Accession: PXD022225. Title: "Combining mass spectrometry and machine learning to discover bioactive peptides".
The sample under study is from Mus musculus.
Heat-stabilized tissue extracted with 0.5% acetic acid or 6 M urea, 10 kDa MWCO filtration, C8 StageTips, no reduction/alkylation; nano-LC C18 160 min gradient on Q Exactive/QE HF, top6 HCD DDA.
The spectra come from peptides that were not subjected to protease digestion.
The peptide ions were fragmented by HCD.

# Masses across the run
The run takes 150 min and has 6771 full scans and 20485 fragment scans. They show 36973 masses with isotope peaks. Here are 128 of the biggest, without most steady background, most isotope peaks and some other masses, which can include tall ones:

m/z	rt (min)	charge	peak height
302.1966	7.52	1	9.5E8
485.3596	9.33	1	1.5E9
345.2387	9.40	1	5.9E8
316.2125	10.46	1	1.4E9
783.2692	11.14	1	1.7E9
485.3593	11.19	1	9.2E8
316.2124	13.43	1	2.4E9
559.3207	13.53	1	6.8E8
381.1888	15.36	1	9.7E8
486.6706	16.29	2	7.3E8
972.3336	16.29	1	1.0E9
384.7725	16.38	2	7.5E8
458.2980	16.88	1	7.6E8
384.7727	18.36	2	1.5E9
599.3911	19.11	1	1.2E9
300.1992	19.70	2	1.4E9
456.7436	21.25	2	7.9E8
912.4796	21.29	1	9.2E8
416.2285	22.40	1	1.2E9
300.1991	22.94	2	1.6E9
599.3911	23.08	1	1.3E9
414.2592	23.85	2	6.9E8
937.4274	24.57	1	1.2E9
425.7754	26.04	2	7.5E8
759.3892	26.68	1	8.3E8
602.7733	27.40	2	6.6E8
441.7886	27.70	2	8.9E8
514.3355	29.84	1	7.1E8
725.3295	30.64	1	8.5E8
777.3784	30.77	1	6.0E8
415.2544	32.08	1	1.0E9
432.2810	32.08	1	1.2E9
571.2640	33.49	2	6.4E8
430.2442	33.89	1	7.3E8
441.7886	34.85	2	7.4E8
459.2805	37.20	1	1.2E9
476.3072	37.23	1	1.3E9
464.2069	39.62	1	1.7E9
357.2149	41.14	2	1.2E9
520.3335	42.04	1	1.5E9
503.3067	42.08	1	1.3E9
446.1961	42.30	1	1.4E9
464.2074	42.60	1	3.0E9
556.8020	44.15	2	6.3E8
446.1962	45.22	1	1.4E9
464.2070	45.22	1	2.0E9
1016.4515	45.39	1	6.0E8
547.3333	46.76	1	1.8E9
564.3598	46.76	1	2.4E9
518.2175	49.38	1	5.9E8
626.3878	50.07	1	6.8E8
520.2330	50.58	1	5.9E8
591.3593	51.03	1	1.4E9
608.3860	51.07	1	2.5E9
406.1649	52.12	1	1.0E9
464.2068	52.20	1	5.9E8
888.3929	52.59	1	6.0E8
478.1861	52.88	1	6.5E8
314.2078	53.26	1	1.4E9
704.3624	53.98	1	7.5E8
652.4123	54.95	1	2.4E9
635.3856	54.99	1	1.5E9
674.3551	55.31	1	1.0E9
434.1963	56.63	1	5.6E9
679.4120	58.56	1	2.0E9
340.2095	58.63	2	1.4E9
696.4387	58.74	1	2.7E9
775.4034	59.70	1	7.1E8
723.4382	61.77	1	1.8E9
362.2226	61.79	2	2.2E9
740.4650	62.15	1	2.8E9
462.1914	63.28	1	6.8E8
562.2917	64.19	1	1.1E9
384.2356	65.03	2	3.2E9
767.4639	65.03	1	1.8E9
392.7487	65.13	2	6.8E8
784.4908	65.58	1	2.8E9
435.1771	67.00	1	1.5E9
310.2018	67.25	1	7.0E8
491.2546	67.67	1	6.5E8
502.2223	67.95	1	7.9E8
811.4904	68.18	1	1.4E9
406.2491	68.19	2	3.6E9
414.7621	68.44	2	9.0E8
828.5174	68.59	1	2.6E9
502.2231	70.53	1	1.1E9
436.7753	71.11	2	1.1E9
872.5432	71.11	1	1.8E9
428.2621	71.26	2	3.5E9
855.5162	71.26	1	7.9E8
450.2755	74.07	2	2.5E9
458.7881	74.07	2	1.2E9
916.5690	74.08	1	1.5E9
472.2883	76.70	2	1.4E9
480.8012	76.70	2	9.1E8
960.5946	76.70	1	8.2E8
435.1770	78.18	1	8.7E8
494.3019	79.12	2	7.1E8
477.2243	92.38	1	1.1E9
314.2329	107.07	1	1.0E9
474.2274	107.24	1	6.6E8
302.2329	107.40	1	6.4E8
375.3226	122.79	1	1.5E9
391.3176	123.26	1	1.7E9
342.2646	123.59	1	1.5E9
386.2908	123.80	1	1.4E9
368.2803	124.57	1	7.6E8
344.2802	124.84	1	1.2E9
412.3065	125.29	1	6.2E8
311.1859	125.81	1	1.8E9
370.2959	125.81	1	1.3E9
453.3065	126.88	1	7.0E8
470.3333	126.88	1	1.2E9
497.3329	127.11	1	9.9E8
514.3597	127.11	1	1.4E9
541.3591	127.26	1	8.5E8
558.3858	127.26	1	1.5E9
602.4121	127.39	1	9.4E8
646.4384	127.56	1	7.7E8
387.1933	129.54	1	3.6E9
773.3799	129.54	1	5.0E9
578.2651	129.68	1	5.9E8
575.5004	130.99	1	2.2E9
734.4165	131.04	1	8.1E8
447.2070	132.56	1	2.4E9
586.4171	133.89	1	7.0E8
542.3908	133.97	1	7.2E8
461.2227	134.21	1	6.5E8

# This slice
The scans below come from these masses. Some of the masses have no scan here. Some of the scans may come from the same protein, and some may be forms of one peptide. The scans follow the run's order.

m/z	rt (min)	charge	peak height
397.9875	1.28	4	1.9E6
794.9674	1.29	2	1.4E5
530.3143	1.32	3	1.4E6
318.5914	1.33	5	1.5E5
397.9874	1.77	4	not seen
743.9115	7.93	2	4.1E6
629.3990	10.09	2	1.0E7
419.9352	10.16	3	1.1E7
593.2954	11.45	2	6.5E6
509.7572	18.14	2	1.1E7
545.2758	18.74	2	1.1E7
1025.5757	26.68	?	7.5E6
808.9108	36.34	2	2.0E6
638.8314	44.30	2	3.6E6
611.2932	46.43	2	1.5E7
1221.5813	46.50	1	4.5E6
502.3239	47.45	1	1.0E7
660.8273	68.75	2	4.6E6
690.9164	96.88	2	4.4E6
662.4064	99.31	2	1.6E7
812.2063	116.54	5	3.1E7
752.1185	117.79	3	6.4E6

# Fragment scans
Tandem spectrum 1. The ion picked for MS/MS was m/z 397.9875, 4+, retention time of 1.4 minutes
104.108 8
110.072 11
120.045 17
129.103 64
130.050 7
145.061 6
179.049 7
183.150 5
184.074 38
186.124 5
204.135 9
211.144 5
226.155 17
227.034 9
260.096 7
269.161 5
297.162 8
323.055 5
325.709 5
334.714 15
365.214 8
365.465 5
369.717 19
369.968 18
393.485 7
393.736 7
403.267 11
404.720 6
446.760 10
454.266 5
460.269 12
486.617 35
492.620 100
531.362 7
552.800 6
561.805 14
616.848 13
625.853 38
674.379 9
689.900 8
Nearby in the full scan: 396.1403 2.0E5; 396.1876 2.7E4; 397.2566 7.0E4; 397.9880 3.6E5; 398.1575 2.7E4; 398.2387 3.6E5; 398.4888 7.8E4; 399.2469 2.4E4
Peak identities: {"y(13)+++": 492.620, "y(1)-H2O": 129.103, "y(11)++": 625.853, "y(13)++++": 369.717, "y(13)++++ iso1": 369.968, "int PK": 226.155, "y(6)++": 334.714, "y(10)++": 561.805, "y(11)-H2O++": 616.848, "y(12)+++": 460.269, "y(4)": 403.267, "imm H": 110.072, "y(8)++": 446.760, "y(2)": 204.135, "y(12)++": 689.900, "prec-H2O++++": 393.485, "y(5)": 531.362, "prec-H2O++++ iso1": 393.736, "y(10)-H2O++": 552.800, "y(2)-H2O": 186.124, "a(2)": 183.150, "b(2)": 211.144}
First choice: LPKKTESHHKAKGK (prob. 99%)
Source protein: Histone H2A type 1-B (H2ac4, C0HKE1) (or a close relative)

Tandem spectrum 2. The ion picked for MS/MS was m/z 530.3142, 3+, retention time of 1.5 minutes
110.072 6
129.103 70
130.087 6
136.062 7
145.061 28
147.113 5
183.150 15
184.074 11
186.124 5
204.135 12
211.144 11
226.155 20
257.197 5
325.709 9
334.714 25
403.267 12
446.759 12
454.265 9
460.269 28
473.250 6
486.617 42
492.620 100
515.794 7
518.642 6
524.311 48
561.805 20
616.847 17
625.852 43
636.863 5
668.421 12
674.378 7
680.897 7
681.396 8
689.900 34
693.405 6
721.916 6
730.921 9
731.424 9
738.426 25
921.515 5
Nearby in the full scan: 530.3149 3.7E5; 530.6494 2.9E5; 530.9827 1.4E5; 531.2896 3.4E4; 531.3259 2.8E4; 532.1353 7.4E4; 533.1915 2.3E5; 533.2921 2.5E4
The same neutral mass as scan 1, in a different charge state and at about the same time. The peaks in common include that scan's y(4), y(6)++, y(8)++, y(10)++, y(11)++, y(12)++, y(12)+++ and y(13)+++.
Peak identities: {"y(13)+++": 492.620, "y(1)-H2O": 129.103, "prec-H2O+++": 524.311, "y(11)++": 625.852, "y(12)++": 689.900, "y(12)+++": 460.269, "y(6)++": 334.714, "y(13)++": 738.426, "int PK": 226.155, "y(10)++": 561.805, "y(11)-H2O++": 616.847, "a(2)": 183.150, "y(6)": 668.421, "y(8)++": 446.759, "y(2)": 204.135, "y(4)": 403.267, "b(2)": 211.144, "y(12)-H2O++ iso1": 681.396, "y(12)-H2O++": 680.897, "imm H": 110.072, "b(13)++": 721.916, "y(1)-NH3": 130.087, "b(12)++": 693.405, "b(8)": 921.515, "y(2)-H2O": 186.124, "y(1)": 147.113, "int KK": 257.197}
First choice: LPKKTESHHKAKGK (prob. 99%)
Source protein: Histone H2A type 1-B (H2ac4, C0HKE1) (or a close relative)

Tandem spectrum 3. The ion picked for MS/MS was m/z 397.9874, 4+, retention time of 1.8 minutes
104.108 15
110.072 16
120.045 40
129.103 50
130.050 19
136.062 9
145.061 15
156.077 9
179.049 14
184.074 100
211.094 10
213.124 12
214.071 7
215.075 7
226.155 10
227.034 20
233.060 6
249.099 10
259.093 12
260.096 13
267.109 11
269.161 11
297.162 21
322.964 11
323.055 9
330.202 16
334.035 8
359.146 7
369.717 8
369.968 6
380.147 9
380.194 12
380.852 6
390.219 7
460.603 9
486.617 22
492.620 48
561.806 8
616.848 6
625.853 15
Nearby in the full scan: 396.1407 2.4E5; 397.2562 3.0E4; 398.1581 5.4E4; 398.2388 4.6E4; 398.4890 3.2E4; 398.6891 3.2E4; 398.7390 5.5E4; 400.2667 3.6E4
The same neutral mass as scan 2, in a different charge state and at about the same time. The peaks in common include that scan's y(10)++, y(11)++ and y(13)+++.
Peak identities: {"y(1)-H2O": 129.103, "y(13)+++": 492.620, "imm H": 110.072, "y(11)++": 625.853, "y(7)+++": 269.161, "y(13)++++": 369.717, "y(10)++": 561.806, "y(11)-H2O++": 616.848, "y(13)++++ iso1": 369.968}
First choice: LPKKTESHHKAKGK (prob. 90%)
Source protein: Histone H2A type 1-B (H2ac4, C0HKE1) (or a close relative)

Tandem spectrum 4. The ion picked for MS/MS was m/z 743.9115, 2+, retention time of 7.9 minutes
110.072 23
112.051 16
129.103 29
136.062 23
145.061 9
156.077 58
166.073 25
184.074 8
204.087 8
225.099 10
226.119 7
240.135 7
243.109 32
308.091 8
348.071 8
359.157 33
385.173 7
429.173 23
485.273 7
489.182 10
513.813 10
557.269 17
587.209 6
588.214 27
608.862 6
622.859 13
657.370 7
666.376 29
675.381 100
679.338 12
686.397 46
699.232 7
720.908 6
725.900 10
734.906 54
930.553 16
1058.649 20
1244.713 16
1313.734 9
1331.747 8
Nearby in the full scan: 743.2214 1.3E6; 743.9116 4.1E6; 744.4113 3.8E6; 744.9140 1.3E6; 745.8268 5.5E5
Peak identities: {"y(1)": 156.077, "prec-H2O++": 734.906, "y(12)++": 686.397, "y(2)": 243.109, "b(12)++": 666.376, "y(4)": 429.173, "imm H": 110.072, "b(9)": 1058.649, "y(5)": 557.269, "b(11)": 1244.713, "b(8)": 930.553, "b(11)++": 622.859, "y(2)-H2O": 225.099, "b(12)-H2O": 1313.734, "b(12)": 1331.747, "b(12)-H2O++": 657.370}
First choice: DFKRVVGKKGESH (prob. 90%)
Source protein: Thioredoxin-like protein 1 (Txnl1, Q8CDN6)

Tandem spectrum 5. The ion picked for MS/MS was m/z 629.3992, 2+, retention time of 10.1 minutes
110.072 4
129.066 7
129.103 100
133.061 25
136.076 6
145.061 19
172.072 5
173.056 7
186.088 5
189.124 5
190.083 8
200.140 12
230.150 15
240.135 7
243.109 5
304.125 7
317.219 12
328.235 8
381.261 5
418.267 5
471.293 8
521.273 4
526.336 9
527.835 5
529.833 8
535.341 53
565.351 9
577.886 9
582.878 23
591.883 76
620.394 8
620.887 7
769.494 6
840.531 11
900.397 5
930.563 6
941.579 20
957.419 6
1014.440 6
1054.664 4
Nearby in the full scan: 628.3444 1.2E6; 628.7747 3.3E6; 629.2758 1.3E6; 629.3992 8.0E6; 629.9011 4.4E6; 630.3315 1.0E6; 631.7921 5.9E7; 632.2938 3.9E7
Peak identities: {"b(11)++": 591.883, "b(10)++": 535.341, "b(11)-H2O++": 582.878, "b(9)": 941.579, "int TK": 230.150, "b(2)": 200.140, "y(3)": 317.219, "b(8)": 840.531, "y(11)++": 565.351, "b(10)-H2O++": 526.336, "b(9)++": 471.293, "y(10)++": 529.833, "prec-H2O++": 620.394, "b(3)": 328.235, "prec-NH3++": 620.887, "y(9)": 930.563, "b(7)": 769.494, "y(2)": 189.124, "y(4)": 418.267, "b(4)-H2O": 381.261}
First choice: KAKAKELATKLG (prob. 99%)
Source protein: Large ribosomal subunit protein eL8 (Rpl7a, P12970)

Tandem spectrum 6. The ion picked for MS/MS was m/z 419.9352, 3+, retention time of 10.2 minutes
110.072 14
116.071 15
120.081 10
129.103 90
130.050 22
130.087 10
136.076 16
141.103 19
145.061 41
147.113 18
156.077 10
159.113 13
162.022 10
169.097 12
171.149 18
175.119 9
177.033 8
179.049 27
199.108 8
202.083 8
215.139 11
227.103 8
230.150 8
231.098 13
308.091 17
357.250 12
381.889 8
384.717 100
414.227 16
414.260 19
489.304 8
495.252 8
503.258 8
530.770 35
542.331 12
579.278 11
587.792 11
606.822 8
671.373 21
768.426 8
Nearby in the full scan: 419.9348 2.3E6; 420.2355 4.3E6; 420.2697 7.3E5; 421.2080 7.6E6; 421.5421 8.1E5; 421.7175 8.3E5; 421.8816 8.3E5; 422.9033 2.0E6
Peak identities: nothing assigned
First choice: no confident match

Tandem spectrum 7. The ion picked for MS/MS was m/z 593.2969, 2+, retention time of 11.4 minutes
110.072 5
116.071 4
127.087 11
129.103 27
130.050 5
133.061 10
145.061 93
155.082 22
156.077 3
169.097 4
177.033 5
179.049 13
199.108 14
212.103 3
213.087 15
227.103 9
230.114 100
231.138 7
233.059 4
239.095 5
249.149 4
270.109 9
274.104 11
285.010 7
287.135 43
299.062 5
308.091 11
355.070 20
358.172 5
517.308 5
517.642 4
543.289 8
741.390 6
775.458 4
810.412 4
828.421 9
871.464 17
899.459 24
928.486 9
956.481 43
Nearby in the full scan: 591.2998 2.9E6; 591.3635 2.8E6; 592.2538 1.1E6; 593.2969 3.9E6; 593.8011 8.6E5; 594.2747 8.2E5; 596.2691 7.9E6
Peak identities: {"y(2)": 230.114, "b(10)": 956.481, "y(3)": 287.135, "b(9)": 899.459, "int GP": 155.082, "a(9)": 871.464, "y(2)-NH3": 213.087, "int TP": 199.108, "int GP-CO": 127.087, "y(1)": 133.061, "a(10)": 928.486, "y(3)-NH3": 270.109, "b(8)": 828.421, "b(5)": 543.289, "b(7)": 741.390, "y(4)": 358.172, "b(8)-H2O": 810.412, "y(2)-H2O": 212.103}
First choice: IGRDTPTSAGPN (prob. 99%)
Source protein: PEST proteolytic signal-containing nuclear protein (Pcnp, Q6P8I4)

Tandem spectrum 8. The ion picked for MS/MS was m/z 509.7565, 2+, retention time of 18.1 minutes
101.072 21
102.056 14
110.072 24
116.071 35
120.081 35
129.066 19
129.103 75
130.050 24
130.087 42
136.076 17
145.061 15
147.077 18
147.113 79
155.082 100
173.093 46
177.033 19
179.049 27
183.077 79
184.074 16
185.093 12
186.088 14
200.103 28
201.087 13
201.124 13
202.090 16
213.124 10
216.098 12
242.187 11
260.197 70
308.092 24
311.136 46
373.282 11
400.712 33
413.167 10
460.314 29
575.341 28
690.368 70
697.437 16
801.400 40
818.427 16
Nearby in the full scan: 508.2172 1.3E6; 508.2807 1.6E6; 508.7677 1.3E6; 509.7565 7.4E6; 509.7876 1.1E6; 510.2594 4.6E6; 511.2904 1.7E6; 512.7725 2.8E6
Peak identities: {"y(1)": 147.113, "b(2)-H2O": 183.077, "y(1)-H2O": 129.103, "y(2)": 260.197, "y(6)": 690.368, "b(3)-H2O": 311.136, "a(2)": 173.093, "y(1)-NH3": 130.087, "y(7)-NH3": 801.400, "y(7)-H2O++": 400.712, "y(4)": 460.314, "y(5)": 575.341, "int AQ": 200.103, "imm Q": 101.072, "y(7)": 818.427, "a(1)": 102.056, "b(2)": 201.087, "int SI": 201.124, "y(2)-H2O": 242.187, "y(3)": 373.282}
First choice: EAQDDSILK (prob. 99%)
Source protein: ATP synthase F(0) complex subunit e, mitochondrial (Atp5me, Q06185)

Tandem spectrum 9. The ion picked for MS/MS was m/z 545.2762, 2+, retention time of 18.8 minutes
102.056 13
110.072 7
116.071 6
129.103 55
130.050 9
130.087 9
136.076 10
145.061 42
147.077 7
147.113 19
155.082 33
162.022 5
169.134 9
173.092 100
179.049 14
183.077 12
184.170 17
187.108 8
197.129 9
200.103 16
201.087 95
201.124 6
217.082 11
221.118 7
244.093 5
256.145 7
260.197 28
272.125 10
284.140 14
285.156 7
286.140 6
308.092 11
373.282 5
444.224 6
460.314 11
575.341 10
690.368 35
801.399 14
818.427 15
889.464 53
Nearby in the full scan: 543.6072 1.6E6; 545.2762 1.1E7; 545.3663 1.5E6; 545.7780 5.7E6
Against scan 8, this peptide measures about 71.04 Da heavier. The peaks in common include scan 8's y(1), y(2), y(3), y(4), y(5), y(6) and y(7). Moved by the same mass: that scan's b(2) to 272.125 (b(3) here).
Peak identities: {"a(2)": 173.092, "b(2)": 201.087, "y(1)-H2O": 129.103, "y(8)": 889.464, "y(6)": 690.368, "y(2)": 260.197, "y(1)": 147.113, "int AQ": 200.103, "y(7)": 818.427, "y(7)-NH3": 801.399, "imm E": 102.056, "b(2)-H2O": 183.077, "y(4)": 460.314, "b(3)": 272.125, "y(5)": 575.341, "y(1)-NH3": 130.087, "int SI": 201.124, "int QD": 244.093, "y(3)": 373.282}
First choice: AEAQDDSILK (prob. 99%)
Source protein: ATP synthase F(0) complex subunit e, mitochondrial (Atp5me, Q06185)

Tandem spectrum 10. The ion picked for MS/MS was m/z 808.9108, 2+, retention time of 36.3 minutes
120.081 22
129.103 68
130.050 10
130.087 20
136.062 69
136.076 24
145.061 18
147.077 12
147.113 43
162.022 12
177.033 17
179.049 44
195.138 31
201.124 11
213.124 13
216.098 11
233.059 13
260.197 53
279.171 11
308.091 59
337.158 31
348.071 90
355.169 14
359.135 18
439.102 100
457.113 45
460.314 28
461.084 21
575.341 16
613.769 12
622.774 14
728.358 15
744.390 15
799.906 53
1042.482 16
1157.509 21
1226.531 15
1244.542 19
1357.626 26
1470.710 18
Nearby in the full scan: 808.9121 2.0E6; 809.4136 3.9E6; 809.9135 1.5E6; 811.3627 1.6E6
Against scan 9, this peptide measures about 527.27 Da heavier. Recurring here: that scan's y(1), y(2), y(4) and y(5). Shifted by that mass: scan 9's b(2) to 728.358 (b(6) here).
Peak identities: {"y(1)-H2O": 129.103, "y(2)": 260.197, "prec-H2O++": 799.906, "y(1)": 147.113, "y(4)": 460.314, "b(12)": 1357.626, "b(10)": 1157.509, "y(1)-NH3": 130.087, "b(11)": 1244.542, "b(13)": 1470.710, "b(9)": 1042.482, "y(5)": 575.341, "b(11)-H2O": 1226.531, "y(13)++": 744.390, "b(6)": 728.358, "b(11)++": 622.774, "b(11)-H2O++": 613.769}
First choice: ERELAEAQDDSILK (prob. 99%)
Source protein: ATP synthase F(0) complex subunit e, mitochondrial (Atp5me, Q06185)

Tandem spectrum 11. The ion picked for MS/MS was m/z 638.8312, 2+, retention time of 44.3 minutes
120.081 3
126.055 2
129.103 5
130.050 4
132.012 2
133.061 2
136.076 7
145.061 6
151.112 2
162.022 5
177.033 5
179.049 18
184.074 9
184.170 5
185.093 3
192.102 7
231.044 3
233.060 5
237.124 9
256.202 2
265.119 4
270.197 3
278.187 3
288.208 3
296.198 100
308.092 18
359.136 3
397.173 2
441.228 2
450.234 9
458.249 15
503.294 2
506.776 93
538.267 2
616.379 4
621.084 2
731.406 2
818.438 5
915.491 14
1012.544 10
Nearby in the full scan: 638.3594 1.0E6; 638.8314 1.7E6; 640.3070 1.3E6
Peak identities: {"y(9)++": 506.776, "y(8)++": 458.249, "y(8)": 915.491, "y(9)": 1012.544, "a(2)": 237.124, "imm Y": 136.076, "y(7)": 818.438, "b(2)": 265.119, "y(5)": 616.379, "int PS": 185.093, "int PPSD": 397.173, "y(4)": 503.294, "y(6)": 731.406}
First choice: YTPPSDLQSRL (prob. 99%)
Source protein: Large ribosomal subunit protein mL50 (Mrpl50, Q8VDT9)

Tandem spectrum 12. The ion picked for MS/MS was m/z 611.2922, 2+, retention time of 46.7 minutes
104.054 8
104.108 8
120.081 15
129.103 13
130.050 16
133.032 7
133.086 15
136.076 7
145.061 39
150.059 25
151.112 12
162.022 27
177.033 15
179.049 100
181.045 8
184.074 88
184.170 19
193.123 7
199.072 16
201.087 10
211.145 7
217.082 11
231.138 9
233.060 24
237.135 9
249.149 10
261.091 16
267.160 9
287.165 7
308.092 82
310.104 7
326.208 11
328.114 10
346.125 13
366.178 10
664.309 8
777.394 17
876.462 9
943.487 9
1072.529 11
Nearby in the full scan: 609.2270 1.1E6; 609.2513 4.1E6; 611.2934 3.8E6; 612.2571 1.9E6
Peak identities: {"y(1)": 150.059, "y(7)": 777.394, "y(2)-H2O": 261.091, "b(1)": 130.050, "b(2)-H2O": 199.072, "b(3)": 346.125, "b(2)": 217.082, "b(10)": 1072.529, "b(3)-H2O": 328.114, "y(8)": 876.462, "b(9)": 943.487, "y(6)": 664.309, "imm M": 104.054}
First choice: (+42.01)-SSEVIRGTAEM (prob. 99%)
Source protein: Asparagine--tRNA ligase, cytoplasmic (Nars1, Q8BP47)

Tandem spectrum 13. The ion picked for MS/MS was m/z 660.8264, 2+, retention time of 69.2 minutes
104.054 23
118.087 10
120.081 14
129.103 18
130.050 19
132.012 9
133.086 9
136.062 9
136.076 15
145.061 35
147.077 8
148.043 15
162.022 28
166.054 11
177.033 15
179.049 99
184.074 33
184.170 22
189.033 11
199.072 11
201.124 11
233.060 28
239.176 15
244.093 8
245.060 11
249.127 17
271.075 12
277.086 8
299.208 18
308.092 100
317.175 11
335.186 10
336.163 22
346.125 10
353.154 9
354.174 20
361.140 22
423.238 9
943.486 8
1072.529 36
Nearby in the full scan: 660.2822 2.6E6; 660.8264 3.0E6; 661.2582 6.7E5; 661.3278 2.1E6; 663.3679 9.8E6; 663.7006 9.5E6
Against scan 12, this peptide measures about 99.07 Da heavier. Recurring here: scan 12's b(1), b(3), b(9) and b(10). Shifted by that mass: scan 12's y(1) to 249.127 (y(2) here).
Peak identities: {"b(10)": 1072.529, "imm M": 104.054, "b(1)": 130.050, "y(2)": 249.127, "b(2)-H2O": 199.072, "b(3)": 346.125, "y(1)": 118.087, "b(9)": 943.486}
First choice: (+42.01)-SSEVIRGTAEMV (prob. 90%)
Source protein: Asparagine--tRNA ligase, cytoplasmic (Nars1, Q8BP47)

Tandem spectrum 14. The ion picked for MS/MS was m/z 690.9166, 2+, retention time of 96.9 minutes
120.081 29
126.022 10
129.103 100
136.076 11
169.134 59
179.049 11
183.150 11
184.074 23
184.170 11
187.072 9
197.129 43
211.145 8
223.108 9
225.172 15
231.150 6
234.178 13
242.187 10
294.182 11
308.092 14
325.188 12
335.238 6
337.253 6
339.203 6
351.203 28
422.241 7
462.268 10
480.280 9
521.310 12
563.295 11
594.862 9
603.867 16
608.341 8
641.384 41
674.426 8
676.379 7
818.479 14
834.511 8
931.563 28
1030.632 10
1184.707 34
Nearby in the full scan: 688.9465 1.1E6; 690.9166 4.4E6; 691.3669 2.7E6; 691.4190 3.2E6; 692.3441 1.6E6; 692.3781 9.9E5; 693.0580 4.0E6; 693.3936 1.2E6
Peak identities: {"a(2)": 169.134, "b(2)": 197.129, "y(12)++": 641.384, "y(11)": 1184.707, "imm F": 120.081, "y(3)": 351.203, "b(5)": 521.310, "int PVQ": 325.188, "b(3)": 294.182, "int PL-CO": 183.150, "int IK": 242.187, "b(10)": 1030.632, "y(2)": 223.108, "y(6)": 674.426, "int PPVQVS": 608.341, "int PL": 211.145, "int PPVQ": 422.241}
First choice: VPPVQVSPLIKFG (prob. 99%)
Source protein: ATP synthase F(0) complex subunit e, mitochondrial (Atp5me, Q06185)

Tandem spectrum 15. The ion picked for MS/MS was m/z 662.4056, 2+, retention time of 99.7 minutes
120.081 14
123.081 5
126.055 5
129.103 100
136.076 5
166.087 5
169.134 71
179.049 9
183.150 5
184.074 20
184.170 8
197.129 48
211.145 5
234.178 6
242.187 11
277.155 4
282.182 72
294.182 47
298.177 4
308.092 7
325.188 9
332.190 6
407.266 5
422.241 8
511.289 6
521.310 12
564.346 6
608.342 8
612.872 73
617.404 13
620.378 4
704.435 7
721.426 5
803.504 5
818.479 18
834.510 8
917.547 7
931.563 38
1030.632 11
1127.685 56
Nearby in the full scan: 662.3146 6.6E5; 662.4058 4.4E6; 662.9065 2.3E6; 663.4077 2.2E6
Against scan 14, the neutral mass is about 57.02 Da lighter. The peaks in common include that scan's b(2), b(3), b(5) and b(10). Moved by the same mass, divided by the ion's charge: scan 14's y(2) to 166.087 (y(1) here), y(6) to 617.404 (y(5) here), y(11) to 1127.685 (y(10) here), y(12)++ to 612.872 (y(11)++ here).
Peak identities: {"y(11)++": 612.872, "a(2)": 169.134, "y(10)": 1127.685, "b(2)": 197.129, "b(3)": 294.182, "y(8)": 931.563, "imm F": 120.081, "y(5)": 617.404, "b(5)": 521.310, "int IK": 242.187, "b(10)": 1030.632, "int PVQ": 325.188, "int PPVQVS": 608.342, "int PPVQ": 422.241, "b(9)": 917.547, "y(6)": 704.435, "y(10)++": 564.346, "int PVQVS": 511.289, "y(3)": 407.266, "y(7)": 803.504, "int PL": 211.145, "int PL-CO": 183.150, "y(1)": 166.087, "b(6)": 620.378, "int SPL": 298.177, "y(2)-NH3": 277.155}
First choice: VPPVQVSPLIKF (prob. 99%)
Source protein: ATP synthase F(0) complex subunit e, mitochondrial (Atp5me, Q06185)

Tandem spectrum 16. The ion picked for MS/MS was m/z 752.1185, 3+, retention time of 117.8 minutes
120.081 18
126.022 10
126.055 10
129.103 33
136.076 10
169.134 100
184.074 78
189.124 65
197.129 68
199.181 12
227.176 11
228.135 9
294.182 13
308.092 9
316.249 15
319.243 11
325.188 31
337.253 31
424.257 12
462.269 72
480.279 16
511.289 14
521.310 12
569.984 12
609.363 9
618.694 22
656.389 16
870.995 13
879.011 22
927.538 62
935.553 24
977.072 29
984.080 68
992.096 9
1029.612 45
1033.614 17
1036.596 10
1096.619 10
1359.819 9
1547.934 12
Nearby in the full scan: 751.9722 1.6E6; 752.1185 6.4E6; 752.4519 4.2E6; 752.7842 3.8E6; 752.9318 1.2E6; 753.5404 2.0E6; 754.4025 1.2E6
Compared with scan 14, the neutral mass is about 873.52 Da heavier. The peaks in common include that scan's b(2), b(3) and b(5). Shifted by that mass: scan 14's y(2) to 1096.619 (y(10) here), y(6) to 1547.934 (y(14) here).
Peak identities: {"a(2)": 169.134, "b(2)": 197.129, "y(2)": 189.124, "y(19)++": 1029.612, "int PVQ": 325.188, "b(18)++": 977.072, "imm F": 120.081, "b(19)++": 1033.614, "int PVQVS": 511.289, "b(3)": 294.182, "b(5)": 521.310, "y(14)": 1547.934, "int PVQV": 424.257, "imm Y": 136.076, "y(10)": 1096.619}
First choice: VPPVQVSPLIKFGRYSALIIG (prob. 90%)
Source protein: ATP synthase F(0) complex subunit e, mitochondrial (Atp5me, Q06185)

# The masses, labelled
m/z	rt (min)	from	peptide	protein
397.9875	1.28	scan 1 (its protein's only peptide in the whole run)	LPKKTESHHKAKGK	H2ac4 (or a close relative) (rests on one peptide)
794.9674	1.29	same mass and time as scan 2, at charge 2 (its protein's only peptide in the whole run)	LPKKTESHHKAKGK	H2ac4 (or a close relative) (rests on one peptide)
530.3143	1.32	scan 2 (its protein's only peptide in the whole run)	LPKKTESHHKAKGK	H2ac4 (or a close relative) (rests on one peptide)
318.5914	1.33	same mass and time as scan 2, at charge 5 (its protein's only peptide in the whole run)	LPKKTESHHKAKGK	H2ac4 (or a close relative) (rests on one peptide)
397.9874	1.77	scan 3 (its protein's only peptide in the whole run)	LPKKTESHHKAKGK	H2ac4 (or a close relative) (rests on one peptide)
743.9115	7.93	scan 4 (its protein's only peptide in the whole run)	DFKRVVGKKGESH	Txnl1 (rests on one peptide)
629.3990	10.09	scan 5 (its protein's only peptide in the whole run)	KAKAKELATKLG	Rpl7a (rests on one peptide)
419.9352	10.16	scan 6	unassigned	-
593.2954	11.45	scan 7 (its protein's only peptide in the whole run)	IGRDTPTSAGPN	Pcnp (rests on one peptide)
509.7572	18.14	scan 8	EAQDDSILK	Atp5me
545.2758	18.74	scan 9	AEAQDDSILK	Atp5me
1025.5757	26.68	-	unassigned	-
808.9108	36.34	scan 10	ERELAEAQDDSILK	Atp5me
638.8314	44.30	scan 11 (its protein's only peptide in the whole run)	YTPPSDLQSRL	Mrpl50 (rests on one peptide)
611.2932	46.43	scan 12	(+42.01)-SSEVIRGTAEM	Nars1
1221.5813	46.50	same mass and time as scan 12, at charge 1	(+42.01)-SSEVIRGTAEM	Nars1
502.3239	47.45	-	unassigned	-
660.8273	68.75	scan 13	(+42.01)-SSEVIRGTAEMV	Nars1
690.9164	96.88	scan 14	VPPVQVSPLIKFG	Atp5me
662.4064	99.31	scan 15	VPPVQVSPLIKF	Atp5me
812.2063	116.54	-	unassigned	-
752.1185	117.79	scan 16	VPPVQVSPLIKFGRYSALIIG	Atp5me

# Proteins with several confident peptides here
- Scans 8, 9, 10, 14, 15 and 16: 6 peptides of ATP synthase F(0) complex subunit e, mitochondrial (Atp5me, Q06185). These scans cover residues 2-22 and 58-71 of its 71 residues.
- Scans 12 and 13: 2 peptides of Asparagine--tRNA ligase, cytoplasmic (Nars1, Q8BP47). These scans cover residues 2-13 of its 559 residues.